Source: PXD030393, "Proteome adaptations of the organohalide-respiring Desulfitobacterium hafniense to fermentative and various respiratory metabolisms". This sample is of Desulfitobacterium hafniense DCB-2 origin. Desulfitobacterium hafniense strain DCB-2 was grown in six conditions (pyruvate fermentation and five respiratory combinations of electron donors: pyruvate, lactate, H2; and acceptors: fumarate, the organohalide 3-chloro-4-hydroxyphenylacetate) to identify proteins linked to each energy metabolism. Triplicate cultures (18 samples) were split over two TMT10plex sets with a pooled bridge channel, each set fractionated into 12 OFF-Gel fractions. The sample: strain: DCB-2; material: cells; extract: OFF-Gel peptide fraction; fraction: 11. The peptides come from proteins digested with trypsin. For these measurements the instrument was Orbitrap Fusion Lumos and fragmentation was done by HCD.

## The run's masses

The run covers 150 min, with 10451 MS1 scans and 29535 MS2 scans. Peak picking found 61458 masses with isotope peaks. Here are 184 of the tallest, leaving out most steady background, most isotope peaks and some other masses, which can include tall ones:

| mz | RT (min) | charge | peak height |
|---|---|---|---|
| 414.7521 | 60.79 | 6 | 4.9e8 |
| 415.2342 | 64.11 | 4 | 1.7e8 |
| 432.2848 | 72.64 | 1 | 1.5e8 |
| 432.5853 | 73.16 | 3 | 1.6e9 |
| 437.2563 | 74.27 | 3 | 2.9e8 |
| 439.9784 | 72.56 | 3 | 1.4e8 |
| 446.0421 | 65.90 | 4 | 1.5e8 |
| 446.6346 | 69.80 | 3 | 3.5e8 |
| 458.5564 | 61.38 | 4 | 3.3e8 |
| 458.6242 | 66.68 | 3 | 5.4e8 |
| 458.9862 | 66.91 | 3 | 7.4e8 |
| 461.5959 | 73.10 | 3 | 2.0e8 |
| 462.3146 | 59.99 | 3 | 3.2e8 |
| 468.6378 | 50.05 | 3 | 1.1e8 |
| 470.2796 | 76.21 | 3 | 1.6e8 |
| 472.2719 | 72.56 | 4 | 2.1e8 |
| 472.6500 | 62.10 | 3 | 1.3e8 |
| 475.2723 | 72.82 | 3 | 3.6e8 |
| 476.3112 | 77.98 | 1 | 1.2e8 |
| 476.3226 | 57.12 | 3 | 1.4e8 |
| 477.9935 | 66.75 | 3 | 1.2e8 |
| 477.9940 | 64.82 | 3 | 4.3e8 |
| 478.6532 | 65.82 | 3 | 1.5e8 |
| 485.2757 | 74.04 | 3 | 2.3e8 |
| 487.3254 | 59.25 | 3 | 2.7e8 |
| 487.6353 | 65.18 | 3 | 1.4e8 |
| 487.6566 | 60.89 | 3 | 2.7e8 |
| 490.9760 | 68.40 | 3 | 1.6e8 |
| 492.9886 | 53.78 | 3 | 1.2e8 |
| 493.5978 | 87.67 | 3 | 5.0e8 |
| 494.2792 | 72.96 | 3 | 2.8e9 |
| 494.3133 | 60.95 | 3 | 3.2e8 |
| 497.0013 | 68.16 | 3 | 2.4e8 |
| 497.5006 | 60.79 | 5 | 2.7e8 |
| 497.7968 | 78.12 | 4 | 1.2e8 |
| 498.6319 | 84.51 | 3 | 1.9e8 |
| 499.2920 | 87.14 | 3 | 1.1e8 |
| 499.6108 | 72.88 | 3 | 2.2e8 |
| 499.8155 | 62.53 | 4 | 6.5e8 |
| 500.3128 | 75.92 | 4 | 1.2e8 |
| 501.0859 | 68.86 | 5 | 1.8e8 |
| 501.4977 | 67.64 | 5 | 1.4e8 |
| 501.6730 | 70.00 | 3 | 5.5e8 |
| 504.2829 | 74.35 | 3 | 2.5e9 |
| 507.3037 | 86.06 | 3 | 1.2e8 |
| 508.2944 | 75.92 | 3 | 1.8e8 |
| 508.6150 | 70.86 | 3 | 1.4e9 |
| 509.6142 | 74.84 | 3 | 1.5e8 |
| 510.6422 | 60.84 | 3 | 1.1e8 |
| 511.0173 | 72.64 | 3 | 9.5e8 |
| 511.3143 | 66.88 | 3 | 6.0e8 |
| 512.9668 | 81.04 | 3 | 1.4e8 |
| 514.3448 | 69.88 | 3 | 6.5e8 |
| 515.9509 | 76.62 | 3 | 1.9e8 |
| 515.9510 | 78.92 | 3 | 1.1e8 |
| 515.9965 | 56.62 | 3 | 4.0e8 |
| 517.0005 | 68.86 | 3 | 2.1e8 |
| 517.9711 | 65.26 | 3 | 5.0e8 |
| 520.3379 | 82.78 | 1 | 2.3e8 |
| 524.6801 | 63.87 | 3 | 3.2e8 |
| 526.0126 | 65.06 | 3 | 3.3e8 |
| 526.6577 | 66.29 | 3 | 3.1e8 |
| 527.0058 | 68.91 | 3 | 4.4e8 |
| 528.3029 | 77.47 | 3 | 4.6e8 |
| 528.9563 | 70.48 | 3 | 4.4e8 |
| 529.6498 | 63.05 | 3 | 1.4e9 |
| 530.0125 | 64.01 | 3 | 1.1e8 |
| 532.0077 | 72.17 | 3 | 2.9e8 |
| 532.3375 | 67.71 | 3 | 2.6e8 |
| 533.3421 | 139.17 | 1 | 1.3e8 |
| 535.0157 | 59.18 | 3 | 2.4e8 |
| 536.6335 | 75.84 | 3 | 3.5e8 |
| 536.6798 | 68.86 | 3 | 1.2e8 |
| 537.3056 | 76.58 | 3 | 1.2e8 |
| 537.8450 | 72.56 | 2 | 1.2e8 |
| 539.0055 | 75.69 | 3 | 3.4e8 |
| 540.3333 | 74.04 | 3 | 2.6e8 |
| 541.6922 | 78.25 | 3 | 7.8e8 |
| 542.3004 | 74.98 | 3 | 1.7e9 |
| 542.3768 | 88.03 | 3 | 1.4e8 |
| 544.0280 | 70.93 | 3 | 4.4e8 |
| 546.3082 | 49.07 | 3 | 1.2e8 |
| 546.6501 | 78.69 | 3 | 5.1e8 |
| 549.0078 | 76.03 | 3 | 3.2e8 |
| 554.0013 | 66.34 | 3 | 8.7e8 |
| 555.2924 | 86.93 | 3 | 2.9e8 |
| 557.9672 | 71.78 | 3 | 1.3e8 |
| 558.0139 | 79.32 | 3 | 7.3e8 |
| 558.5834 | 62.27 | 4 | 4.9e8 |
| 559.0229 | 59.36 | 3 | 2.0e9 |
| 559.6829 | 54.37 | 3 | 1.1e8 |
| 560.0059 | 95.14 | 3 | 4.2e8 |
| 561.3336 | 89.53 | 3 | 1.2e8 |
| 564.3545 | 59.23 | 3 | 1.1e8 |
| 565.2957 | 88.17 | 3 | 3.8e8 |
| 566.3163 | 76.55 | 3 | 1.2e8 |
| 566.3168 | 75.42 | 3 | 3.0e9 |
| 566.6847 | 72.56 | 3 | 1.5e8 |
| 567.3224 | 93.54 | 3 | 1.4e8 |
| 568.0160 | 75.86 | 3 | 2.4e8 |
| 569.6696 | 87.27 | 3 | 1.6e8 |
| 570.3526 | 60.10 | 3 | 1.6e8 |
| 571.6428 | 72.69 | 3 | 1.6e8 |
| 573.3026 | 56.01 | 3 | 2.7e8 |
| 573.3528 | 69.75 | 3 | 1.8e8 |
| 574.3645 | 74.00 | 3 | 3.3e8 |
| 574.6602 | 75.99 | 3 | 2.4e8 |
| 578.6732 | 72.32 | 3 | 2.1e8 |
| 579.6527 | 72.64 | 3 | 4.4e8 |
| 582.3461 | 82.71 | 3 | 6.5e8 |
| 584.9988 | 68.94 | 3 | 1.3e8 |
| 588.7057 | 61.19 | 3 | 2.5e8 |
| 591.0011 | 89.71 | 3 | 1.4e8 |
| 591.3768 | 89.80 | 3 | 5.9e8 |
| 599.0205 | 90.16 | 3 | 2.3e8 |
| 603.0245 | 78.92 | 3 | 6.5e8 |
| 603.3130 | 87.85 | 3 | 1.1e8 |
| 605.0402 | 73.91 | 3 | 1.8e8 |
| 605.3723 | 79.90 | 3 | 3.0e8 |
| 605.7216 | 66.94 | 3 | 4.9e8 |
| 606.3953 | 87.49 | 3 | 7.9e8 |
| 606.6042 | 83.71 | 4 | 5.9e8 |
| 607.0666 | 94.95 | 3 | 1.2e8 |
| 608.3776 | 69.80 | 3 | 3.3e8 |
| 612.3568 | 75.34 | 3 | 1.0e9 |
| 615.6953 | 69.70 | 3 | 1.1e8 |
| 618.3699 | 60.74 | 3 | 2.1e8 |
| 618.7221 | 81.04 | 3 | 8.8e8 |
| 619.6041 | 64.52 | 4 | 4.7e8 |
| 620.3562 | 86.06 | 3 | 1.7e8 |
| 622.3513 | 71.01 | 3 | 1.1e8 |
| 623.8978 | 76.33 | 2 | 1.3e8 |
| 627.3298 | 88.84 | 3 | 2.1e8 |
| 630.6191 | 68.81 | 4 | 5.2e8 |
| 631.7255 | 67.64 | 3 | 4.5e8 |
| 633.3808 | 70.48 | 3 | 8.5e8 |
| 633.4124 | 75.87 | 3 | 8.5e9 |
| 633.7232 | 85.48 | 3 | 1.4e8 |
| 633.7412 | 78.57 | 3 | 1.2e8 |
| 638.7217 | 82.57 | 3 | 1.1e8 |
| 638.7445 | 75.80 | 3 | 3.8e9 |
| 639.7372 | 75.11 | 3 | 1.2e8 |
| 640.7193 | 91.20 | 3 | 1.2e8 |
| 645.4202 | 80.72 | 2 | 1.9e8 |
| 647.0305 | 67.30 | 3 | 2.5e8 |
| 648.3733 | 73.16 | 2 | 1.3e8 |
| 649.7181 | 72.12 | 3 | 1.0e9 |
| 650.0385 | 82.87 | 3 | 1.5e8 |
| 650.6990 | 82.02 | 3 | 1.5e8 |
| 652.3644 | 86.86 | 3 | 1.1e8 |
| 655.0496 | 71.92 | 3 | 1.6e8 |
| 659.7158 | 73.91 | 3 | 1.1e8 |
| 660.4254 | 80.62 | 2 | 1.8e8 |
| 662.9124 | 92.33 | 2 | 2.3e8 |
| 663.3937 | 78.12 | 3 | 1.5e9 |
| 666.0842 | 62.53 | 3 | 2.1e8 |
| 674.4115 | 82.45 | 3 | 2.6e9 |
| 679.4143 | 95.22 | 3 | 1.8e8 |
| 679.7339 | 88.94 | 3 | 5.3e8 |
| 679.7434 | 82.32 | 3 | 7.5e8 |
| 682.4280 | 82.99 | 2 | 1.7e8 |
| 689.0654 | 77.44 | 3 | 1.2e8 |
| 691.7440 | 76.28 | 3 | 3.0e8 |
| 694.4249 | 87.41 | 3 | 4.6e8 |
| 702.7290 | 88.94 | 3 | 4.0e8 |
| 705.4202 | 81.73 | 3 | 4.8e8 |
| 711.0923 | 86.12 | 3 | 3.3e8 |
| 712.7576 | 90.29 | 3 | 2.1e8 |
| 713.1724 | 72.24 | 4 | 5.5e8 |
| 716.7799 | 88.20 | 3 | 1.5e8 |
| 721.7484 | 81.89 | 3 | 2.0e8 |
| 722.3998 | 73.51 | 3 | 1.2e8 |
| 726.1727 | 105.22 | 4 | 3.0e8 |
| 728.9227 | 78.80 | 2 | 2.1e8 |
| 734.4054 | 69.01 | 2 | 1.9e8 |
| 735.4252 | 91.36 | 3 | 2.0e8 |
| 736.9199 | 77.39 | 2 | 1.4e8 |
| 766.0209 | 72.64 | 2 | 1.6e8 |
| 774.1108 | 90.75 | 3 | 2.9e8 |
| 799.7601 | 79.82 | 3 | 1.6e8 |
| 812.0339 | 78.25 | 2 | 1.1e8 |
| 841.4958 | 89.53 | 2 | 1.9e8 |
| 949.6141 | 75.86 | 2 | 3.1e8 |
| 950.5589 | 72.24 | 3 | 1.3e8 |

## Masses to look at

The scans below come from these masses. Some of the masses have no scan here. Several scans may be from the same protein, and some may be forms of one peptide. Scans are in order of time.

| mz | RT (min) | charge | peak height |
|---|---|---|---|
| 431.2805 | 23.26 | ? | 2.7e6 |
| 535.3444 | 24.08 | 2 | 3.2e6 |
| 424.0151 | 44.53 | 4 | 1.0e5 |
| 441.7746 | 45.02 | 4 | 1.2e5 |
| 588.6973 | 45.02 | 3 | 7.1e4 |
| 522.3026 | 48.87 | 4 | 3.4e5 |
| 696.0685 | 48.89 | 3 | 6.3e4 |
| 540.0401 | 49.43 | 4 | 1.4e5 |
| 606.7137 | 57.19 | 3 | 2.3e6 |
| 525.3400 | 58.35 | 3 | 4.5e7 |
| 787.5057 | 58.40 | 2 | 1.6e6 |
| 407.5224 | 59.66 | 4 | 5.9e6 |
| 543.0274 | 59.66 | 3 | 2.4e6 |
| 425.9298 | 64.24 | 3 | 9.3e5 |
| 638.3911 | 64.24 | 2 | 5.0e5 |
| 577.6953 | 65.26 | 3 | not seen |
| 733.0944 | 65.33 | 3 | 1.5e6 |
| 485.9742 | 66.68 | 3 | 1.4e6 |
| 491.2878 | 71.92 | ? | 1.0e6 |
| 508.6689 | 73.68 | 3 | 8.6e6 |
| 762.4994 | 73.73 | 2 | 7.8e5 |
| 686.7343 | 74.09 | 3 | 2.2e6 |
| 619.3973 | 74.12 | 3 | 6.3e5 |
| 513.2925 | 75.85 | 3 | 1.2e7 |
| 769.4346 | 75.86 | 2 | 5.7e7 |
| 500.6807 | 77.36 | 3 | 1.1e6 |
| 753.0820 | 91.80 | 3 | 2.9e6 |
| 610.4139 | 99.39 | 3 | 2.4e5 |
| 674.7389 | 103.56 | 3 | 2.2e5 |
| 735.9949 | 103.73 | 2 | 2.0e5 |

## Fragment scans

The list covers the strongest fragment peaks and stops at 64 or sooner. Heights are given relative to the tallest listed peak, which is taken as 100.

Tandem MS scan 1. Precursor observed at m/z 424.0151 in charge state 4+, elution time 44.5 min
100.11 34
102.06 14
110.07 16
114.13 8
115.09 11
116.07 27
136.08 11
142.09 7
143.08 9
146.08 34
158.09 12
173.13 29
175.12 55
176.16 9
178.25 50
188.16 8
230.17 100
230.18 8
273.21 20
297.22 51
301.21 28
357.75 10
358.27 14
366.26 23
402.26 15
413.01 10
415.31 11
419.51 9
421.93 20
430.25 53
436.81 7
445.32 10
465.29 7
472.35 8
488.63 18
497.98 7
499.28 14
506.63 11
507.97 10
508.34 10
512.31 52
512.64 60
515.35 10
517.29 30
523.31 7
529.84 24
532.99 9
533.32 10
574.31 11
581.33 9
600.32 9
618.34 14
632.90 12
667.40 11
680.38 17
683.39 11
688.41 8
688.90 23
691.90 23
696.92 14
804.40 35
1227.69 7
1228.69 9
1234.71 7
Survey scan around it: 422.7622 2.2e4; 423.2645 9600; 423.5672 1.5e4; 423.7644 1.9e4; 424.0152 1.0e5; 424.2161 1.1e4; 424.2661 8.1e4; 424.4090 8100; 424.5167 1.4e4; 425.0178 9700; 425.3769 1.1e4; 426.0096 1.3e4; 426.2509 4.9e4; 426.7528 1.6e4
Labelled peaks:
y1: 175.12
y3^2: 445.32
y3^3: 297.22
y7^3: 421.93
y8^2: 696.92
b1: 301.21
b2: 430.25
b3: 517.29
b4: 618.34
b6: 804.40
b7^2: 581.33
y1-NH3: 158.09
y2-NH3: 515.35
y3-NH3^2: 436.81
y5-NH3^2: 529.84
y8-NH3^2: 688.41
b3-H2O: 499.28
b4-H2O: 600.32
a1: 273.21
a2: 402.26
precursor-H2O^4: 419.51
imm. E: 102.06
whole tag: 230.17
Likeliest peptide: (tmt)-AESTADK(tmt)K(tmt)R
Certainty: probable, 95%
Source protein: Aldehyde oxidase and xanthine dehydrogenase molybdopterin binding (Dhaf_3146, B8G1B6)

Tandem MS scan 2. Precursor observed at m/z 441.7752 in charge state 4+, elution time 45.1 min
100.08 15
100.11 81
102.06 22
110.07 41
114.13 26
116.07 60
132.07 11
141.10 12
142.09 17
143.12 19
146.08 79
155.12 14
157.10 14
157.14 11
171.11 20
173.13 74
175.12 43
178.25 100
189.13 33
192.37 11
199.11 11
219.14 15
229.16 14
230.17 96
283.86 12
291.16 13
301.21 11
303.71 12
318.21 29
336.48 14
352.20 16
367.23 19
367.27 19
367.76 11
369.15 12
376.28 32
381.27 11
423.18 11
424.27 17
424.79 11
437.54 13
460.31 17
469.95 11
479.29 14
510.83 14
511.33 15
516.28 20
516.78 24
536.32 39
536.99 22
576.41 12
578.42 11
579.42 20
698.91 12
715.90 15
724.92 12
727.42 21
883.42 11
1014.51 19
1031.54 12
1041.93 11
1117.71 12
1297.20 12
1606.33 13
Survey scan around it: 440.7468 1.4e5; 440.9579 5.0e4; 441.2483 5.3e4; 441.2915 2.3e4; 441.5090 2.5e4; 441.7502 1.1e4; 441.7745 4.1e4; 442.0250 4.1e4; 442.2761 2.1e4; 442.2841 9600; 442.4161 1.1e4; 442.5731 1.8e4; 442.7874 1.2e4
Labelled peaks:
y1: 376.28
y2^2: 367.27
y3^2: 424.79
y4^2: 460.31
y5^2: 510.83
b1: 301.21
b2^2: 229.16
b8: 1031.54
b8^2: 516.28
b3-NH3: 511.33
b8-NH3: 1014.51
imm. E: 102.06
whole tag: 230.17
b8^2 13C: 516.78
Likeliest peptide: (tmt)-ARAESTADK(tmt)K(tmt)
Certainty: probable, 90%
Source protein: Aldehyde oxidase and xanthine dehydrogenase molybdopterin binding (Dhaf_3146, B8G1B6)

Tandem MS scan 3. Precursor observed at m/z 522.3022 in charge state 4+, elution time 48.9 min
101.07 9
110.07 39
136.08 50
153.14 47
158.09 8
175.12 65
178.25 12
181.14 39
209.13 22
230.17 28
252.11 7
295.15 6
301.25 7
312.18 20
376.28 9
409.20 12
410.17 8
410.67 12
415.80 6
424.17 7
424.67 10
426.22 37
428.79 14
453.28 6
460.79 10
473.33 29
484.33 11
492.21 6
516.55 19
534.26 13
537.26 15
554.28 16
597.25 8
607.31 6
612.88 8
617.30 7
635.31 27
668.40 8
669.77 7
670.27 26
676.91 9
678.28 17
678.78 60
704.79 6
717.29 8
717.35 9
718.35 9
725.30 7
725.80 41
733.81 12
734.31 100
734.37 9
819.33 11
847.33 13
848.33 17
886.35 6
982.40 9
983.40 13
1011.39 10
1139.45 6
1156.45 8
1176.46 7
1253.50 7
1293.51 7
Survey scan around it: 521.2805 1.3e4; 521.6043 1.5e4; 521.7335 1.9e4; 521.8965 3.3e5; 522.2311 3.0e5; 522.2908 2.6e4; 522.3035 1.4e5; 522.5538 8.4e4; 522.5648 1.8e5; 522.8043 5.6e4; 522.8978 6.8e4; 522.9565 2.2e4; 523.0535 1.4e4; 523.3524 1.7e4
Labelled peaks:
y1: 376.28
y2: 473.33
y3^2: 415.80
y4^2: 484.33
y6^2: 612.88
y7^2: 676.91
b3: 534.26
b4: 635.31
b5: 734.37
y7-NH3^2: 668.40
b4-H2O: 617.30
a4: 607.31
imm. Q: 101.07
imm. H: 110.07
whole tag: 230.17
Likeliest peptide: (tmt)-GSC(cam)TVQEQHK(tmt)PK(tmt)
Certainty: confident, 99%
Source protein: Glycosyltransferase 2-like domain-containing protein (Dhaf_0542, B8FUW3)

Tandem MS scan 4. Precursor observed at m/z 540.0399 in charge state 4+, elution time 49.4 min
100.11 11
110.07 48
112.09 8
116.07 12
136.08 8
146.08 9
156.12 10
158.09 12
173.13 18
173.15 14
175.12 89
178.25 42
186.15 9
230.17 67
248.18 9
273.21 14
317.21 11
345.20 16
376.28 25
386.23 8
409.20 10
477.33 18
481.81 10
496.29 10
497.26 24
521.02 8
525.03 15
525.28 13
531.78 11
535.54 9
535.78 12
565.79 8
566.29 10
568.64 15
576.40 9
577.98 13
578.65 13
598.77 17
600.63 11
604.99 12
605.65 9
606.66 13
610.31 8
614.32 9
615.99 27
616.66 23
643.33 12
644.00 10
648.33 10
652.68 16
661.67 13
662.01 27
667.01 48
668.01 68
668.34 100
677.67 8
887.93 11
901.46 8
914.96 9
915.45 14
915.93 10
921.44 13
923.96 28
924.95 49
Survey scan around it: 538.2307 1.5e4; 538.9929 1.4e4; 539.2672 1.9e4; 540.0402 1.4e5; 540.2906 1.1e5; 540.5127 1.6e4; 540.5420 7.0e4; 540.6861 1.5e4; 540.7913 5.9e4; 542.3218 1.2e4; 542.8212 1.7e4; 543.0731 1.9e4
Labelled peaks: none made
Likeliest peptide: not identified

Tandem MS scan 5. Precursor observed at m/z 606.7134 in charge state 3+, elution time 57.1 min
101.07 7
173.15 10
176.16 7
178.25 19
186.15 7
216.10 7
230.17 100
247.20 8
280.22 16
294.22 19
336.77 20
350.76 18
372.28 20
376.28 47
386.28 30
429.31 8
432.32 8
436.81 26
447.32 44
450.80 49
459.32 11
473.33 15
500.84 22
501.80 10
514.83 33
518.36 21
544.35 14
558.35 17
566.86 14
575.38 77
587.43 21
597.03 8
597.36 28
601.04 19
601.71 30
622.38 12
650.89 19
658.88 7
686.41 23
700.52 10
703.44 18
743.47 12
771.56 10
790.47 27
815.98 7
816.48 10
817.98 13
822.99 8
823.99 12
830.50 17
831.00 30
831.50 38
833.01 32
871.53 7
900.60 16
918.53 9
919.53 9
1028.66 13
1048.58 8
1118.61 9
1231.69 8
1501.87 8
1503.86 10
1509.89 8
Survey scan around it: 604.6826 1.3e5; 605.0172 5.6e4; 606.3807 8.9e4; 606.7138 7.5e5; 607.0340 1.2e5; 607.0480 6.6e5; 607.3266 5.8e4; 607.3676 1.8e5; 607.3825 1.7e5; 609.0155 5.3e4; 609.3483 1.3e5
Labelled peaks:
y1: 376.28
y2: 447.32
y3: 518.36
y4: 575.38
y5: 703.44
y6: 790.47
y7: 918.53
y9: 1118.61
y10: 1231.69
b1: 587.43
b1^2: 294.22
b2: 700.52
b2^2: 350.76
b3: 771.56
b3^2: 386.28
b4: 900.60
b4^2: 450.80
b5: 1028.66
b5^2: 514.83
b6^2: 558.35
b7^2: 622.38
b8^2: 650.89
b9^2: 686.41
y2-H2O: 429.31
precursor-NH3^3: 601.04
internal QS: 216.10
imm. Q: 101.07
whole tag: 230.17
y7 13C: 919.53
Likeliest peptide: (tmt)-K(tmt)LAEQSQGAAK(tmt)
Certainty: confident, 99%
Source protein: Methyl-accepting chemotaxis sensory transducer with Cache sensor (Dhaf_0078, B8FY42)

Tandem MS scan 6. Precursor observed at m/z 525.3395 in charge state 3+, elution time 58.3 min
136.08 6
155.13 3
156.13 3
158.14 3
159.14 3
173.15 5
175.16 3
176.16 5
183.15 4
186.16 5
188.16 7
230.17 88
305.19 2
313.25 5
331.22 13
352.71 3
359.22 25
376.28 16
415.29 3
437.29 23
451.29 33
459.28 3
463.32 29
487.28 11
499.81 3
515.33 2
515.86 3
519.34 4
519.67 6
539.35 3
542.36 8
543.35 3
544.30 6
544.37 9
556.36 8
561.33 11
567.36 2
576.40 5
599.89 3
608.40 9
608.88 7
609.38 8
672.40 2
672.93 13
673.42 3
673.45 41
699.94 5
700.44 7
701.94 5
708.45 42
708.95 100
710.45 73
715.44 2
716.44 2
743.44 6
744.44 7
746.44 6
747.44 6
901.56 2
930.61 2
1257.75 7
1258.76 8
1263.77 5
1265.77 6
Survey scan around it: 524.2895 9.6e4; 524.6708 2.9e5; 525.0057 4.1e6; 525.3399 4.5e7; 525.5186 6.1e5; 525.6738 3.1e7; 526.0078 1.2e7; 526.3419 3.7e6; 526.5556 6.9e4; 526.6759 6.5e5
Labelled peaks:
y1: 376.28
y2: 463.32
y3: 576.40
y4: 673.45
y5^2: 515.86
y6^2: 544.37
y7^2: 608.40
b1: 359.22
b2: 487.28
b3: 544.30
b4: 901.56
b4^2: 451.29
b5^2: 499.81
b6^2: 556.36
y7-NH3^2: 599.89
a1: 331.22
a2: 459.28
precursor-H2O^3: 519.34
precursor-NH3^3: 519.67
internal QGK(tmt): 543.35
whole tag: 230.17
Likeliest peptide: (tmt)-EQGK(tmt)PISK(tmt)
Certainty: confident, 99%
Source protein: Phosphoglucosamine mutase (glmM, Q24NW7)

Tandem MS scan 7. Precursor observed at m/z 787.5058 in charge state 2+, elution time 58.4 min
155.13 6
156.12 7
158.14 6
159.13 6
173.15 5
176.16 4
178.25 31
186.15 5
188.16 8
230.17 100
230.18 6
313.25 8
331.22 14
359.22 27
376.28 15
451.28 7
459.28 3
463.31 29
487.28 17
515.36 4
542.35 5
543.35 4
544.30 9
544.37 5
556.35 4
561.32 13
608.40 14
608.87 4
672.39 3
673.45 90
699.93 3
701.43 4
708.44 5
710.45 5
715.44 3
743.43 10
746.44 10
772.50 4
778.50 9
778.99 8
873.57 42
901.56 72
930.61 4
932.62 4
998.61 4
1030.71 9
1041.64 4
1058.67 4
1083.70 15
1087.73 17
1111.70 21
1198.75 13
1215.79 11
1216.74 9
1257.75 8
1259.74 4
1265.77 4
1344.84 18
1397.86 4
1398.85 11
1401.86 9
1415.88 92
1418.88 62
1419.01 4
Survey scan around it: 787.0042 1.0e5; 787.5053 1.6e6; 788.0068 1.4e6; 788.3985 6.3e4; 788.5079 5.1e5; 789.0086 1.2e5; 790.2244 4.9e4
Same neutral mass as scan 6, in a different charge state and at about the same time. Recurring here: scan 6's b4, b4^2, b6^2, y1, y2, y4, y6^2 and y7^2.
Labelled peaks:
y1: 376.28
y2: 463.31
y4: 673.45
y5: 1030.71
y6: 1087.73
y6^2: 544.37
y7: 1215.79
y7^2: 608.40
b1: 359.22
b2: 487.28
b3: 544.30
b4: 901.56
b4^2: 451.28
b5: 998.61
b6: 1111.70
b6^2: 556.35
a1: 331.22
a2: 459.28
a4: 873.57
a6: 1083.70
precursor-H2O^2: 778.50
precursor-NH3^2: 778.99
internal QGK(tmt): 543.35
whole tag: 230.17
Likeliest peptide: (tmt)-EQGK(tmt)PISK(tmt)
Certainty: confident, 99%
Source protein: Phosphoglucosamine mutase (glmM, Q24NW7)

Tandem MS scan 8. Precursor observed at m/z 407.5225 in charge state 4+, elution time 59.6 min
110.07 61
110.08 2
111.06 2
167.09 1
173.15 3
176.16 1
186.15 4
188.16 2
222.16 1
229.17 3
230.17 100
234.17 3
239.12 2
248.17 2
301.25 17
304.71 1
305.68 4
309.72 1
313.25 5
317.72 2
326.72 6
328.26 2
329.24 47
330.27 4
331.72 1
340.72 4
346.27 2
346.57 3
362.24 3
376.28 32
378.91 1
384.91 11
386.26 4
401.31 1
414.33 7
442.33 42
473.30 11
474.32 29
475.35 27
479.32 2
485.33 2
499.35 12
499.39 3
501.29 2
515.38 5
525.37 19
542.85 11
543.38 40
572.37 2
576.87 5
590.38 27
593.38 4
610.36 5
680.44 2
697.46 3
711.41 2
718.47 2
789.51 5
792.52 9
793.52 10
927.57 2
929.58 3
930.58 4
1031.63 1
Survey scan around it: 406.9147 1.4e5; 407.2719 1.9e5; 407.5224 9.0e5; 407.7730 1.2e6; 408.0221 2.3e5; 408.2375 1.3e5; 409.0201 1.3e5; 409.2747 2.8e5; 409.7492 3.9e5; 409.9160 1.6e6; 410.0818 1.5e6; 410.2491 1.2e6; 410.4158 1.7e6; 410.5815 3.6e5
Labelled peaks:
y1: 376.28
y2: 475.35
y3: 590.38
y4^2: 474.32
y5^2: 542.85
y5^3: 362.24
y6^2: 593.38
b1: 329.24
b2: 442.33
b3: 543.38
b4: 680.44
b4^2: 340.72
b5^3: 346.57
b6^2: 576.87
b6^3: 384.91
y3-H2O: 572.37
b3-H2O: 525.37
b4-H2O^2: 331.72
a1: 301.25
a2: 414.33
a3: 515.38
internal TH: 239.12
internal K(tmt)D: 473.30
internal HK(tmt)D: 610.36
internal THK(tmt)D: 711.41
imm. H: 110.07
whole tag: 230.17
Likeliest peptide: (tmt)-VITHK(tmt)DVK(tmt)
Certainty: confident, 99%
Source protein: Aldehyde oxidase and xanthine dehydrogenase molybdopterin binding (Dhaf_3146, B8G1B6)

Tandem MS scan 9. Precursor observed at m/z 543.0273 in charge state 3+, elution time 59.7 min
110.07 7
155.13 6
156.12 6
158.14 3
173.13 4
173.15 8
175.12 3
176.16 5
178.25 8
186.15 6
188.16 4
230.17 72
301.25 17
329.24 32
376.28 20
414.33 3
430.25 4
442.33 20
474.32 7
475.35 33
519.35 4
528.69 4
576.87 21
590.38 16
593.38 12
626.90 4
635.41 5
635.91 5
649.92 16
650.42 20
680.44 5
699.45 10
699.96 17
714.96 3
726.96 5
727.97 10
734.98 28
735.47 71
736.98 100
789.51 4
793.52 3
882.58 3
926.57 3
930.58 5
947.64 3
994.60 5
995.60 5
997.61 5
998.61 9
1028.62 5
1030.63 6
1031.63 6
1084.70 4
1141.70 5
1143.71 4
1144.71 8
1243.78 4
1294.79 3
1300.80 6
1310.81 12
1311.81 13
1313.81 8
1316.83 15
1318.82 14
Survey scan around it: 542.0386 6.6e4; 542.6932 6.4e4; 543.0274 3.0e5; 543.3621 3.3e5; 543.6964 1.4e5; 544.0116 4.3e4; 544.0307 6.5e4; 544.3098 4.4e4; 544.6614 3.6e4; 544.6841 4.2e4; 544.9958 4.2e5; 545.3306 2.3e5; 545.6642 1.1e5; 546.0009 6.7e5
Same neutral mass as scan 8, at another charge and at about the same time. Shared peaks include scan 8's b2, b4, b6^2, y1, y2, y3, y4^2 and y6^2.
Labelled peaks:
y1: 376.28
y2: 475.35
y3: 590.38
y4: 947.64
y4^2: 474.32
y5: 1084.70
y6^2: 593.38
y7^2: 649.92
b1: 329.24
b2: 442.33
b4: 680.44
b5^2: 519.35
b6^2: 576.87
a1: 301.25
a2: 414.33
imm. H: 110.07
whole tag: 230.17
y7^2 13C: 650.42
Likeliest peptide: (tmt)-VITHK(tmt)DVK(tmt)
Certainty: confident, 99%
Source protein: Aldehyde oxidase and xanthine dehydrogenase molybdopterin binding (Dhaf_3146, B8G1B6)

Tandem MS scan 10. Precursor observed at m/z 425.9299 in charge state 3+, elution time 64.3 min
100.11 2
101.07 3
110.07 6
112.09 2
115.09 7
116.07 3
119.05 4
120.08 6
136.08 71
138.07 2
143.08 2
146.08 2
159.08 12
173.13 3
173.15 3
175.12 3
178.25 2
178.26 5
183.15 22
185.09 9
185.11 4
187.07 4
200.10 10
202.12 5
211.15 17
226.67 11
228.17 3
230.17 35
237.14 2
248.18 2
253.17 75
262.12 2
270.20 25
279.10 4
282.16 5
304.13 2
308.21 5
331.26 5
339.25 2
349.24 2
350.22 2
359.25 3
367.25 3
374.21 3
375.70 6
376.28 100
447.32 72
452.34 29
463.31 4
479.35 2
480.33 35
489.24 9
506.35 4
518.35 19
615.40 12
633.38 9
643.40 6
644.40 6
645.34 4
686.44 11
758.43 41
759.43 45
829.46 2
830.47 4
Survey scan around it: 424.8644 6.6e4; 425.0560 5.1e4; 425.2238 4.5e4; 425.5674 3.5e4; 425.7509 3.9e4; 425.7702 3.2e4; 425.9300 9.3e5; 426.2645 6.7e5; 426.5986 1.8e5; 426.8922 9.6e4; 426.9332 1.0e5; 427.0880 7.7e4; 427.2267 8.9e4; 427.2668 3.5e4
Labelled peaks:
y1: 376.28
y2: 447.32
y3: 518.35
y4: 633.38
b2: 270.20
b3: 367.25
b4: 480.33
b5: 643.40
b6: 758.43
b7: 829.46
y1-NH3: 359.25
b2-NH3: 253.17
b3-H2O: 349.24
b3-NH3: 350.22
b3-H2O^2: 175.12
b4-NH3: 463.31
a3: 339.25
a4: 452.34
a5: 615.40
internal AA-CO: 115.09
internal AA: 143.08
internal DA-CO: 159.08
internal PL-CO: 183.15
internal DA: 187.07
internal PL: 211.15
internal YD: 279.10
internal PLY: 374.21
internal PLYD: 489.24
imm. R-NH3: 112.09
imm. Y: 136.08
whole tag: 230.17
Likeliest peptide: LRPLYDAAK(tmt)
Certainty: confident, 99%
Source protein: Aldehyde oxidase and xanthine dehydrogenase molybdopterin binding (Dhaf_3146, B8G1B6)

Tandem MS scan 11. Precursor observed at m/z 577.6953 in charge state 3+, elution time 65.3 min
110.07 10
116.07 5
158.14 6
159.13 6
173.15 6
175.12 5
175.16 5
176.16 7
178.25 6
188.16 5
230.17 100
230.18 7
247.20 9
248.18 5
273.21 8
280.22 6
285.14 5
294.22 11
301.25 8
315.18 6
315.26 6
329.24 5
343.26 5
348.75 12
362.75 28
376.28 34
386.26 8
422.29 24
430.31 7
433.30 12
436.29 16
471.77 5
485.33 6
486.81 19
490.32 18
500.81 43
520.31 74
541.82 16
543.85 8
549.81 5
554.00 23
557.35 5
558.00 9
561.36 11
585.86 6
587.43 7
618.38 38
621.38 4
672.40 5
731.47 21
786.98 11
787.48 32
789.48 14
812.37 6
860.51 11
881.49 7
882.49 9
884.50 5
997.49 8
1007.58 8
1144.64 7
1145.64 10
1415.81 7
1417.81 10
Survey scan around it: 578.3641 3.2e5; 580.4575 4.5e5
Labelled peaks:
y1: 376.28
y2: 433.30
y3: 490.32
y4: 561.36
y5: 618.38
y6: 731.47
y7: 860.51
y8: 1007.58
y9: 1144.64
b1: 587.43
b1^2: 294.22
b2^2: 362.75
b3^2: 436.29
b4^2: 500.81
b5^2: 557.35
b6^2: 585.86
b7^2: 621.38
imm. H: 110.07
whole tag: 230.17
Likeliest peptide: (tmt)-K(tmt)HFEIGAGGK(tmt)
Certainty: confident, 99%
Source protein: Nitroreductase (Dhaf_2131, B8FS29)

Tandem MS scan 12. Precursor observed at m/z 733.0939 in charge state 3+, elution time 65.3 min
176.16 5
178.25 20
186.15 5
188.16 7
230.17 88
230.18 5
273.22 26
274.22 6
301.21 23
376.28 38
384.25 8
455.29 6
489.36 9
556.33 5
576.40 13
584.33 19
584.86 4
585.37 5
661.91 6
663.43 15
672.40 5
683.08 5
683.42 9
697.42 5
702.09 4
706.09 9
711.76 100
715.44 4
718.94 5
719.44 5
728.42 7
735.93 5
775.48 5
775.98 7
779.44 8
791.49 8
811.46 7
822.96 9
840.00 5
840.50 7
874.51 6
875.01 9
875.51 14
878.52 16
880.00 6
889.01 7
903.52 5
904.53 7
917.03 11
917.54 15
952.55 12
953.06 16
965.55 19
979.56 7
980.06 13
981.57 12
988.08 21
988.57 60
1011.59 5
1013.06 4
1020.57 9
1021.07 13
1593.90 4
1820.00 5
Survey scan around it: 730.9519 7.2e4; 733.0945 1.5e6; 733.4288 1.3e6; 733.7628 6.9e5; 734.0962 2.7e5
Labelled peaks:
y1: 376.28
y2: 489.36
y3: 576.40
y4: 663.43
y5: 791.49
y6: 878.52
y7: 965.55
y8^2: 661.91
y9^2: 718.94
y10^2: 775.48
y11^2: 840.00
y12^2: 875.51
b1: 301.21
b2-CH4SO: 384.25
b3-CH4SO: 455.29
b4-CH4SO: 584.33
b5-CH4SO: 697.42
b6-CH4SO: 811.46
a1: 273.22
precursor-CH4SO^3: 711.76
whole tag: 230.17
y9^2 13C: 719.44
y10^2 13C: 775.98
y11^2 13C: 840.50
Likeliest peptide: (tmt)-AM(ox)AELNK(tmt)SSQSSIK(tmt)
Certainty: confident, 99%
Source protein: Phage shock protein A, PspA (Dhaf_3075, B8G037)

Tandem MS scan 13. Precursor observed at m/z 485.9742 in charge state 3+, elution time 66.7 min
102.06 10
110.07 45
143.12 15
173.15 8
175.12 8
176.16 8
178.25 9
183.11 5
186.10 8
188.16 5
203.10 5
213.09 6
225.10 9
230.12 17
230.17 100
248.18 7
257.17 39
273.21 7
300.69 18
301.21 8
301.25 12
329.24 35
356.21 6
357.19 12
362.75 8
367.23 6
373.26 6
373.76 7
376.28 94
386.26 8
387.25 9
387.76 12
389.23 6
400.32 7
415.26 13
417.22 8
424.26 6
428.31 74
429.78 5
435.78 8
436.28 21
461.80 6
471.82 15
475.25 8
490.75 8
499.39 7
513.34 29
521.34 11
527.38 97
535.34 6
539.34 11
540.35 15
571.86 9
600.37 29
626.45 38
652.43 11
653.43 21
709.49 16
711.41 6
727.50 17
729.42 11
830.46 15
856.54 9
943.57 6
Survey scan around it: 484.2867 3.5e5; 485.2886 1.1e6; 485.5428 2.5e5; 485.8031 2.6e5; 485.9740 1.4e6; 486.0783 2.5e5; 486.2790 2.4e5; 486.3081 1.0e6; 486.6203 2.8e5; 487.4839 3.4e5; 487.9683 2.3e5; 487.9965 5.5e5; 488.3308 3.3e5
Labelled peaks:
y1: 376.28
y2: 513.34
y2^2: 257.17
y3: 600.37
y3^2: 300.69
y4: 729.42
y5: 830.46
b1: 329.24
b2: 428.31
b3: 527.38
b4: 626.45
b5: 727.50
b6: 856.54
b7: 943.57
y4-H2O: 711.41
y4-H2O^2: 356.21
b5-H2O: 709.49
a1: 301.25
a2: 400.32
a3: 499.39
internal SH: 225.10
imm. E: 102.06
imm. H: 110.07
whole tag: 230.17
Likeliest peptide: (tmt)-VVVVTESHK(tmt)
Certainty: confident, 99%
Source protein: S-layer domain protein (Dhaf_0491, B8FU09)

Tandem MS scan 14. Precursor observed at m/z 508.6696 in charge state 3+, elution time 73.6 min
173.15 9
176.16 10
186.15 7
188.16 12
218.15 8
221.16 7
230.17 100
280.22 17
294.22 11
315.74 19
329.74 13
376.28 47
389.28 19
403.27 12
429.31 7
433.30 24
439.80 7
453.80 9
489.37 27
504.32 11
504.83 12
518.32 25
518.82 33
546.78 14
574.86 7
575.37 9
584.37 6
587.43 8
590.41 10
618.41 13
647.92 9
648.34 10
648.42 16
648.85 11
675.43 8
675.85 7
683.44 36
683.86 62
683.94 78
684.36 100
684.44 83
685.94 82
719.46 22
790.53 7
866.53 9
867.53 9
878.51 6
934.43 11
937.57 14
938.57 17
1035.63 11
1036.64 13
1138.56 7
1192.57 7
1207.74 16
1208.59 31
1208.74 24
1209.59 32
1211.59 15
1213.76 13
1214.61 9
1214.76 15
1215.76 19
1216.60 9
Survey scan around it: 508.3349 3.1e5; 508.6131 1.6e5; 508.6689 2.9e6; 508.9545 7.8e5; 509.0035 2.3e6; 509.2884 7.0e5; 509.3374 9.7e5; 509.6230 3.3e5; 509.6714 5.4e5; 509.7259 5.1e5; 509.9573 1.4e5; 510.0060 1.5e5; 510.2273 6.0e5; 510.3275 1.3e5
Labelled peaks:
y1: 376.28
y2: 489.37
y3: 618.41
y4: 719.46
y5: 866.53
y6: 937.57
b1: 587.43
b1^2: 294.22
b2^2: 329.74
b3^2: 403.27
b4^2: 453.80
b5: 1035.63
b5^2: 518.32
b6^2: 574.86
whole tag: 230.17
b5^2 13C: 518.82
b6^2 13C: 575.37
y5 13C: 867.53
b5 13C: 1036.64
Likeliest peptide: (tmt)-K(tmt)AFTEIK(tmt)
Certainty: confident, 99%
Source protein: GmrSD restriction endonucleases N-terminal domain-containing protein (Dhaf_0643, B8FVS2)

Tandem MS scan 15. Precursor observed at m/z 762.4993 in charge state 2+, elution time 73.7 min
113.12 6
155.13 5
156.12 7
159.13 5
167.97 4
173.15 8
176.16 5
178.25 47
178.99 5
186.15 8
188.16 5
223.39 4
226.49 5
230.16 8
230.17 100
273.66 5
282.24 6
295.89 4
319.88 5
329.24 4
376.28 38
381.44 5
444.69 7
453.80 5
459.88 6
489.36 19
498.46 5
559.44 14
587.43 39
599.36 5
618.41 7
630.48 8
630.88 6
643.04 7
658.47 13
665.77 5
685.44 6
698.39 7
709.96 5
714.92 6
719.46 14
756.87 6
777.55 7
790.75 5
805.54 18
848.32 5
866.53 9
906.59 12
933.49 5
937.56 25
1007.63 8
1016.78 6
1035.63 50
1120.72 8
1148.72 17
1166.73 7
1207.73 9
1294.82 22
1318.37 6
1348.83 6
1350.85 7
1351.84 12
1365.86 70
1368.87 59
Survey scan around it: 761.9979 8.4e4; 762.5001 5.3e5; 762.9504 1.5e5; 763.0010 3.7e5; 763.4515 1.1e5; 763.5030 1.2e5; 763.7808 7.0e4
Same neutral mass as scan 14, in a different charge state and at about the same time. Recurring here: scan 14's b4^2, b5, y1, y2, y3, y4, y5 and y6.
Labelled peaks:
y1: 376.28
y2: 489.36
y3: 618.41
y4: 719.46
y5: 866.53
y6: 937.56
b1: 587.43
b2: 658.47
b3: 805.54
b4: 906.59
b4^2: 453.80
b5: 1035.63
b6: 1148.72
a1: 559.44
a2: 630.48
a3: 777.55
a5: 1007.63
a6: 1120.72
whole tag: 230.17
Likeliest peptide: (tmt)-K(tmt)AFTEIK(tmt)
Certainty: confident, 99%
Source protein: GmrSD restriction endonucleases N-terminal domain-containing protein (Dhaf_0643, B8FVS2)

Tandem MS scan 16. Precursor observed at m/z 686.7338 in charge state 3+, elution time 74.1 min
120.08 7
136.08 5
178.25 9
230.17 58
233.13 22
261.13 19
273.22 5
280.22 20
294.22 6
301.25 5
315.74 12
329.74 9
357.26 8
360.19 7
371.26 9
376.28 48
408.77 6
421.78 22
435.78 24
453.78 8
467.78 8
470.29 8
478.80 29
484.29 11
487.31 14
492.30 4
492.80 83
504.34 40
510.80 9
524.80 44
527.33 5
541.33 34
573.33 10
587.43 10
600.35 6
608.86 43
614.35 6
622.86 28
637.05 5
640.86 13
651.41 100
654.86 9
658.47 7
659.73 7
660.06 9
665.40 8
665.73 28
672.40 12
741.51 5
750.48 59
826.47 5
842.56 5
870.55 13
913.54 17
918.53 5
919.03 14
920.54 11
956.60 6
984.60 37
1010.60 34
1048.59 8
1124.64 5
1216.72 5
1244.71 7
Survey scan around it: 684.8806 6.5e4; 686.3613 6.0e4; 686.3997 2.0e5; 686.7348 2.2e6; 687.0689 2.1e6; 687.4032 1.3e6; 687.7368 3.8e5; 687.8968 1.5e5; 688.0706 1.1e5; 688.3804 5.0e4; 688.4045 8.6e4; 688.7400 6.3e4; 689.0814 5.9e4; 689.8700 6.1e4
Labelled peaks:
y1: 376.28
y2: 504.34
y3: 651.41
y4: 750.48
y5: 913.54
y6: 1010.60
y7: 1124.64
b1: 587.43
b1^2: 294.22
b2: 658.47
b2^2: 329.74
b4^2: 467.78
b5: 1048.59
b5^2: 524.80
b6^2: 573.33
b7^2: 654.86
y2-NH3: 487.31
b3-CH4SO: 741.51
b4-CH4SO: 870.55
b5-CH4SO: 984.60
b7-CH4SO: 1244.71
precursor-CH4SO^3: 665.40
internal PYV: 360.19
imm. F: 120.08
imm. Y: 136.08
whole tag: 230.17
Likeliest peptide: (tmt)-K(tmt)AM(ox)ENPYVFQK(tmt)
Certainty: confident, 99%
Source protein: Phosphoglucosamine mutase (glmM, Q24NW7)

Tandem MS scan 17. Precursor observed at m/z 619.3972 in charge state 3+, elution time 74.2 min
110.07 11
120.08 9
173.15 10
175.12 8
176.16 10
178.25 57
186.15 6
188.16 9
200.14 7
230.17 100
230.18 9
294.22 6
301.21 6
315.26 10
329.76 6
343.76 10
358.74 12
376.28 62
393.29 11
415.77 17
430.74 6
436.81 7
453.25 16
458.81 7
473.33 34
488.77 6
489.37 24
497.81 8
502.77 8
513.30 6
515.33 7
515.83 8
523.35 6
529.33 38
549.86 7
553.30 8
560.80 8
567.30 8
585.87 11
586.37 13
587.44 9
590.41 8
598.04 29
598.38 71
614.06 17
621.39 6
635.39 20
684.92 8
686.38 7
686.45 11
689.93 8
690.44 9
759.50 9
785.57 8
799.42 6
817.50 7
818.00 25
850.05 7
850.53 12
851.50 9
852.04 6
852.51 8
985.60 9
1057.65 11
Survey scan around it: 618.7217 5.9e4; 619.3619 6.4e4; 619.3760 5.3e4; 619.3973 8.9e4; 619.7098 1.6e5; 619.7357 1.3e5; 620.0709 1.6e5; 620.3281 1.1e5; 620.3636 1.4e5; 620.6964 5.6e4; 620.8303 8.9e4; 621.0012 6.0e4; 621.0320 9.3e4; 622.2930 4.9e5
Labelled peaks:
y1: 376.28
y2: 473.33
y4: 686.45
b1: 587.44
b1^2: 294.22
b2^2: 358.74
b3^2: 415.77
b5: 1057.65
b5^2: 529.33
b6^2: 585.87
whole tag: 230.17
b6^2 13C: 586.37
Likeliest peptide: (tmt)-K(tmt)ENINIVNPK(tmt)
Certainty: probable, 95%
Source protein: Polyphosphate kinase (ppk, B8FS05)

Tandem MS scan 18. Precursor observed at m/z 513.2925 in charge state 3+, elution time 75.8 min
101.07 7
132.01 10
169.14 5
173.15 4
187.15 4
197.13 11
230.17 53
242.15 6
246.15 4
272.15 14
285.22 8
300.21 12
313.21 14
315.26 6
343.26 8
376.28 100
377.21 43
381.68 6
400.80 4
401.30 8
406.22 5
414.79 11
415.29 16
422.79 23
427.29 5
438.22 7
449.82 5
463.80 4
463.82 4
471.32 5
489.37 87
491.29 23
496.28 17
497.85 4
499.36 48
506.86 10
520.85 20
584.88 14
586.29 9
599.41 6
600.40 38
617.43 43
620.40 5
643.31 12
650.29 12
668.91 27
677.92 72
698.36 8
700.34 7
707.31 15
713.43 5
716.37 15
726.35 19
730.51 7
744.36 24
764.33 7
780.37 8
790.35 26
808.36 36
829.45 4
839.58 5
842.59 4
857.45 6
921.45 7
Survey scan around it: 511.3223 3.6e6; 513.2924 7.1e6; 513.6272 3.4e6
Labelled peaks:
y1: 376.28
y2: 489.37
y3: 617.43
y4: 730.51
b1: 377.21
b3: 650.29
b4: 707.31
b5: 808.36
b6: 921.45
y3-H2O: 599.41
y3-NH3: 600.40
b3-CH4SO: 586.29
b4-CH4SO: 643.31
b5-CH4SO: 744.36
b5-H2O: 790.35
b6-CH4SO: 857.45
a5: 780.37
imm. Q: 101.07
whole tag: 230.17
Likeliest peptide: (tmt)-M(ox)P(ox)C(cam)GTLQLK(tmt)
Certainty: probable, 90%
Source protein: Aldehyde oxidase and xanthine dehydrogenase molybdopterin binding (Dhaf_3146, B8G1B6)

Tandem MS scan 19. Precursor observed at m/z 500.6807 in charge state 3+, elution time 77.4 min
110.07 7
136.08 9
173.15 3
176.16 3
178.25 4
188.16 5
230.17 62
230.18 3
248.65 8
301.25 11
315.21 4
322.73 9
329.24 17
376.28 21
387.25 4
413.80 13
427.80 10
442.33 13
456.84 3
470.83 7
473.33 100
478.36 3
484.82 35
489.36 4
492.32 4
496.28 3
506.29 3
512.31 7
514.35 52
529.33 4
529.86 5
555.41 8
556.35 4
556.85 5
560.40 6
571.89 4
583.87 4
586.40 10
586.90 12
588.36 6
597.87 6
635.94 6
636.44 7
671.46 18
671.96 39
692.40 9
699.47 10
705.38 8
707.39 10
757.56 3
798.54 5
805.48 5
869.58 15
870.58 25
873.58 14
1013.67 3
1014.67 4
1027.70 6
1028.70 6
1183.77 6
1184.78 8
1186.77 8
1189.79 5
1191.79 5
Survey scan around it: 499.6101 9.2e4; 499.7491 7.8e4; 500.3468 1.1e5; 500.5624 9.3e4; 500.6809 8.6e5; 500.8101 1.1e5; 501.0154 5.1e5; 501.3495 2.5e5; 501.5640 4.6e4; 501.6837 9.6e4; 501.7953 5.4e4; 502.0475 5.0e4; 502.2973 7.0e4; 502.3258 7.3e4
Labelled peaks:
y1: 376.28
y2: 473.33
y3: 588.36
y5^2: 529.86
y6^2: 586.40
b1: 329.24
b2: 442.33
b3: 555.41
b4^2: 456.84
b5: 1027.70
b5^2: 514.35
a1: 301.25
internal LLK(tmt)D: 699.47
whole tag: 230.17
y6^2 13C: 586.90
b5 13C: 1028.70
Likeliest peptide: (tmt)-VLLK(tmt)DPK(tmt)
Certainty: probable, 90%
Source protein: ABC transporter related (Dhaf_2299, B8FT96)

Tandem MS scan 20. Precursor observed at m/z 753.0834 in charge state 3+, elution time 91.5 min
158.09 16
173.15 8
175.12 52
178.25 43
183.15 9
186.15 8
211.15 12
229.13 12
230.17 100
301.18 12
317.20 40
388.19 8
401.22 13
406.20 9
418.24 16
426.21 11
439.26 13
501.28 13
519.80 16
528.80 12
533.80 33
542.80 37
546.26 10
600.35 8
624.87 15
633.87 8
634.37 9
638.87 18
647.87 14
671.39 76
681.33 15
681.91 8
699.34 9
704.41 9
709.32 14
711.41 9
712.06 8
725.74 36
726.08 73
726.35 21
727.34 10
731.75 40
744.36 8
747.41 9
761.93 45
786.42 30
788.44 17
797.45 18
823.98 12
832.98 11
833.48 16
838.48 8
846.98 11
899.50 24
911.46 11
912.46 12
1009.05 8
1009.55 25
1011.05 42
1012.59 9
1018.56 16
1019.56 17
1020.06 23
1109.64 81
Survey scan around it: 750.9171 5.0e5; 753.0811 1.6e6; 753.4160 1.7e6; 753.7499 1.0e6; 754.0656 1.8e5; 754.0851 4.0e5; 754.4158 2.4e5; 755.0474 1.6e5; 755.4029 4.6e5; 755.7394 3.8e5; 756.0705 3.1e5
Labelled peaks: none made
Likeliest peptide: none found

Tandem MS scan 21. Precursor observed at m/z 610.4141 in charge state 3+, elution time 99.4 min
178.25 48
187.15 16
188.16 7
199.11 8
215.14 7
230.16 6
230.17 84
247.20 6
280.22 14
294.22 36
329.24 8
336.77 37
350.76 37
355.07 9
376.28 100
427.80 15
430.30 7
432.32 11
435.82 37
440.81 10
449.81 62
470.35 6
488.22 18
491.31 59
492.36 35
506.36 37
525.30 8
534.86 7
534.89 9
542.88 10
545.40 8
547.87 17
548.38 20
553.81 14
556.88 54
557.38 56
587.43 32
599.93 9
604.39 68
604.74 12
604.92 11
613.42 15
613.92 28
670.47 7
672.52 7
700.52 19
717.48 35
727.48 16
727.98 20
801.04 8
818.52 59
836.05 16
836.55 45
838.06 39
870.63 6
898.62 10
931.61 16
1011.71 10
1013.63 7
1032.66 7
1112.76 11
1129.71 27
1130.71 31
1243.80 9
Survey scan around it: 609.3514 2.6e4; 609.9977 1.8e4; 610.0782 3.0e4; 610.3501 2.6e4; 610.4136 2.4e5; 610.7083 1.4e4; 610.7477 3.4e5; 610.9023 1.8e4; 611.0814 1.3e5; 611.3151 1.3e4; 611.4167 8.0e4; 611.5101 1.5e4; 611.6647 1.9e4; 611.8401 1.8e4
Labelled peaks:
y1: 376.28
y2: 491.31
y3: 604.39
y4: 717.48
y5: 818.52
y6: 931.61
y7: 1032.66
y8: 1129.71
b1: 587.43
b1^2: 294.22
b2: 700.52
b2^2: 350.76
b4: 898.62
b4^2: 449.81
b5: 1011.71
b5^2: 506.36
b6: 1112.76
b6^2: 556.88
b7^2: 613.42
b9^2: 727.48
b4-H2O^2: 440.81
b6-H2O^2: 547.87
a2: 672.52
a4: 870.63
precursor-NH3^3: 604.74
internal TI-CO: 187.15
internal PT: 199.11
internal TI: 215.14
whole tag: 230.17
b6-H2O^2 13C: 548.38
b6^2 13C: 557.38
b9^2 13C: 727.98
y8 13C: 1130.71
Likeliest peptide: (tmt)-K(tmt)LPTITLLN(deam)K(tmt)
Certainty: confident, 99%
Source protein: RNAP delta factor (Dhaf_4845, B8FZ88)

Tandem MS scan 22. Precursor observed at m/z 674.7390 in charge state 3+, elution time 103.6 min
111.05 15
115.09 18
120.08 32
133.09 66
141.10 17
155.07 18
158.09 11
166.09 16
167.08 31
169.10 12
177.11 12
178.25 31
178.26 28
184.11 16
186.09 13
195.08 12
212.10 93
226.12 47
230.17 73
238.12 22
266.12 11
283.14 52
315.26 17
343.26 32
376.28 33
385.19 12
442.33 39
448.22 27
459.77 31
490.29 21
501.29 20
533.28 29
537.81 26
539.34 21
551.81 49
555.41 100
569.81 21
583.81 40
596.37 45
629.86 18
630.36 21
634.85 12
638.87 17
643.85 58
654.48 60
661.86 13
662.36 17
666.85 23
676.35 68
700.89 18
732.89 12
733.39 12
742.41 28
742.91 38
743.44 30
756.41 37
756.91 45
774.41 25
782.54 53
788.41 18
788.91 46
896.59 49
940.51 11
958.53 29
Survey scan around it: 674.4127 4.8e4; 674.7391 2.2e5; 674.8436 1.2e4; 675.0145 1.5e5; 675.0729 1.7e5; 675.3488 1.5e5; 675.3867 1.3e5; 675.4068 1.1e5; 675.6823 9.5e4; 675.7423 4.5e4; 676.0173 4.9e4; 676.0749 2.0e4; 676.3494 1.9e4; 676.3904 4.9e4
Labelled peaks:
y1: 376.28
y2: 539.34
y3: 596.37
y4: 743.44
y7: 958.53
b1: 343.26
b2: 442.33
b3: 555.41
b4: 654.48
b5: 782.54
b6: 896.59
y7-H2O: 940.51
y11-NH3^2: 676.35
a1: 315.26
internal AGG: 186.09
internal PAG: 226.12
internal NPA: 283.14
imm. F: 120.08
whole tag: 230.17
Likeliest peptide: (tmt)-LVLVQNPAGGTFGYK(tmt)
Certainty: confident, 99%
Source protein: Aldehyde oxidase and xanthine dehydrogenase molybdopterin binding (Dhaf_3146, B8G1B6)

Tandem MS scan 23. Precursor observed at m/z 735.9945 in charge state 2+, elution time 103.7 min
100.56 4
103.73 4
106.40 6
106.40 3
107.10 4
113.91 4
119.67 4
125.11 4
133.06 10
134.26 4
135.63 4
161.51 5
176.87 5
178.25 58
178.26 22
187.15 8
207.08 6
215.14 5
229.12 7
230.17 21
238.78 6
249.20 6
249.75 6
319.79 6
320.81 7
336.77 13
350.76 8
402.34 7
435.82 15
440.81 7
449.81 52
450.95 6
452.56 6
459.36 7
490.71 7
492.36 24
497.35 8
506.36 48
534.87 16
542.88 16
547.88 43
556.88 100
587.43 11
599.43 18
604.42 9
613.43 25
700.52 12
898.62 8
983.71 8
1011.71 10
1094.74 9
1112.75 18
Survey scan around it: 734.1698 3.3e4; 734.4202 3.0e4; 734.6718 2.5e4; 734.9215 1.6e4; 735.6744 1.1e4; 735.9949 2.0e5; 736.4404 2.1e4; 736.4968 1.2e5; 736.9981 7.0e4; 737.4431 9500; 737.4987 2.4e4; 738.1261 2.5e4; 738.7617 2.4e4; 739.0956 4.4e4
Relative to scan 21, this peptide measures about 358.25 Da lighter. Shared peaks include scan 21's b2, b4, b4^2, b5, b5^2, b6, b6^2 and b7^2. Shifted by that mass: scan 21's y2 to 133.06 (y1 here).
Labelled peaks:
y1: 133.06
b1: 587.43
b2: 700.52
b4: 898.62
b4^2: 449.81
b5: 1011.71
b5^2: 506.36
b6: 1112.75
b6^2: 556.88
b7^2: 613.43
y2-NH3: 229.12
b4-H2O^2: 440.81
b5-H2O^2: 497.35
b6-H2O: 1094.74
b6-H2O^2: 547.88
b7-H2O^2: 604.42
a5: 983.71
internal TI-CO: 187.15
internal TI: 215.14
whole tag: 230.17
Likeliest peptide: (tmt)-K(tmt)LPTITLLN
Certainty: confident, 99%
Source protein: RNAP delta factor (Dhaf_4845, B8FZ88)

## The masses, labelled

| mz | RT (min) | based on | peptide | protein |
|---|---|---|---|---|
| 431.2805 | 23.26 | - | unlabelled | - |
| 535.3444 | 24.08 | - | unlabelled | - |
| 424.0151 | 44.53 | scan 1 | (tmt)-AESTADK(tmt)K(tmt)R | Aldehyde oxidase and xanthine dehydrogenase molybdopterin binding (B8G1B6) |
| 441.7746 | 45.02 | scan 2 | (tmt)-ARAESTADK(tmt)K(tmt) | Aldehyde oxidase and xanthine dehydrogenase molybdopterin binding (B8G1B6) |
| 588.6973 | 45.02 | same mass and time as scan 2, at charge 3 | (tmt)-ARAESTADK(tmt)K(tmt) | Aldehyde oxidase and xanthine dehydrogenase molybdopterin binding (B8G1B6) |
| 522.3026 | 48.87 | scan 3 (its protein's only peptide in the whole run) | (tmt)-GSC(cam)TVQEQHK(tmt)PK(tmt) | Glycosyltransferase 2-like domain-containing protein (B8FUW3) (rests on one peptide) |
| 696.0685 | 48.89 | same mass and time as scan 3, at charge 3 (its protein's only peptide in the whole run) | (tmt)-GSC(cam)TVQEQHK(tmt)PK(tmt) | Glycosyltransferase 2-like domain-containing protein (B8FUW3) (rests on one peptide) |
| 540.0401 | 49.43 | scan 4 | unlabelled | - |
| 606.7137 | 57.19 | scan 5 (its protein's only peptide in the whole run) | (tmt)-K(tmt)LAEQSQGAAK(tmt) | Methyl-accepting chemotaxis sensory transducer with Cache sensor (B8FY42) (rests on one peptide) |
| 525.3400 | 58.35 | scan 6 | (tmt)-EQGK(tmt)PISK(tmt) | glmM |
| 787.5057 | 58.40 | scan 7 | (tmt)-EQGK(tmt)PISK(tmt) | glmM |
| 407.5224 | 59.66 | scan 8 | (tmt)-VITHK(tmt)DVK(tmt) | Aldehyde oxidase and xanthine dehydrogenase molybdopterin binding (B8G1B6) |
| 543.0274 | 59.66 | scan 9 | (tmt)-VITHK(tmt)DVK(tmt) | Aldehyde oxidase and xanthine dehydrogenase molybdopterin binding (B8G1B6) |
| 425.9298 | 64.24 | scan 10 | LRPLYDAAK(tmt) | Aldehyde oxidase and xanthine dehydrogenase molybdopterin binding (B8G1B6) |
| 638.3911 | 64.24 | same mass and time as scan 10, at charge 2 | LRPLYDAAK(tmt) | Aldehyde oxidase and xanthine dehydrogenase molybdopterin binding (B8G1B6) |
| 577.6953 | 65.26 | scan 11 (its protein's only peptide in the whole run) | (tmt)-K(tmt)HFEIGAGGK(tmt) | Nitroreductase (B8FS29) (rests on one peptide) |
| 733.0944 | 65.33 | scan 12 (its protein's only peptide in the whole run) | (tmt)-AM(ox)AELNK(tmt)SSQSSIK(tmt) | Phage shock protein A, PspA (B8G037) (rests on one peptide) |
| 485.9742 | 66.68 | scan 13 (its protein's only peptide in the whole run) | (tmt)-VVVVTESHK(tmt) | S-layer domain protein (B8FU09) (rests on one peptide) |
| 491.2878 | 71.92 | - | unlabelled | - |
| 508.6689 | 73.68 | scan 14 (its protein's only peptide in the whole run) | (tmt)-K(tmt)AFTEIK(tmt) | GmrSD restriction endonucleases N-terminal domain-containing protein (B8FVS2) (rests on one peptide) |
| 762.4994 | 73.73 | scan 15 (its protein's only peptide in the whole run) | (tmt)-K(tmt)AFTEIK(tmt) | GmrSD restriction endonucleases N-terminal domain-containing protein (B8FVS2) (rests on one peptide) |
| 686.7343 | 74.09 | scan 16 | (tmt)-K(tmt)AM(ox)ENPYVFQK(tmt) | glmM |
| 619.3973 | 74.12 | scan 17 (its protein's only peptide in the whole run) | (tmt)-K(tmt)ENINIVNPK(tmt) | ppk (rests on one peptide) |
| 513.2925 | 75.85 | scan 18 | (tmt)-M(ox)P(ox)C(cam)GTLQLK(tmt) | Aldehyde oxidase and xanthine dehydrogenase molybdopterin binding (B8G1B6) |
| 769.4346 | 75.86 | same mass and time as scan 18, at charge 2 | (tmt)-M(ox)P(ox)C(cam)GTLQLK(tmt) | Aldehyde oxidase and xanthine dehydrogenase molybdopterin binding (B8G1B6) |
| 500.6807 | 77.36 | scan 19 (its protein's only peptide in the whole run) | (tmt)-VLLK(tmt)DPK(tmt) | ABC transporter related (B8FT96) (rests on one peptide) |
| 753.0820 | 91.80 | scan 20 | unlabelled | - |
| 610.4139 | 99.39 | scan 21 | (tmt)-K(tmt)LPTITLLN(deam)K(tmt) | RNAP delta factor (B8FZ88) |
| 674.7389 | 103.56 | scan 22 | (tmt)-LVLVQNPAGGTFGYK(tmt) | Aldehyde oxidase and xanthine dehydrogenase molybdopterin binding (B8G1B6) |
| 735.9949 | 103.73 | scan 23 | (tmt)-K(tmt)LPTITLLN | RNAP delta factor (B8FZ88) |

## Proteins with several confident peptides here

- Scans 1, 2, 8, 9, 10, 18 and 22: 6 peptides of Aldehyde oxidase and xanthine dehydrogenase molybdopterin binding (Dhaf_3146, B8G1B6). These scans cover residues 203-211, 239-246, 411-425, 593-601 and 604-614 of its 910 residues.
- Scans 6, 7 and 16: 2 peptides of Phosphoglucosamine mutase (glmM, Q24NW7). These scans cover residues 353-360 and 382-392 of its 445 residues.
- Scans 21 and 23: 2 peptides of RNAP delta factor (Dhaf_4845, B8FZ88). These scans cover residues 90-99 of its 145 residues.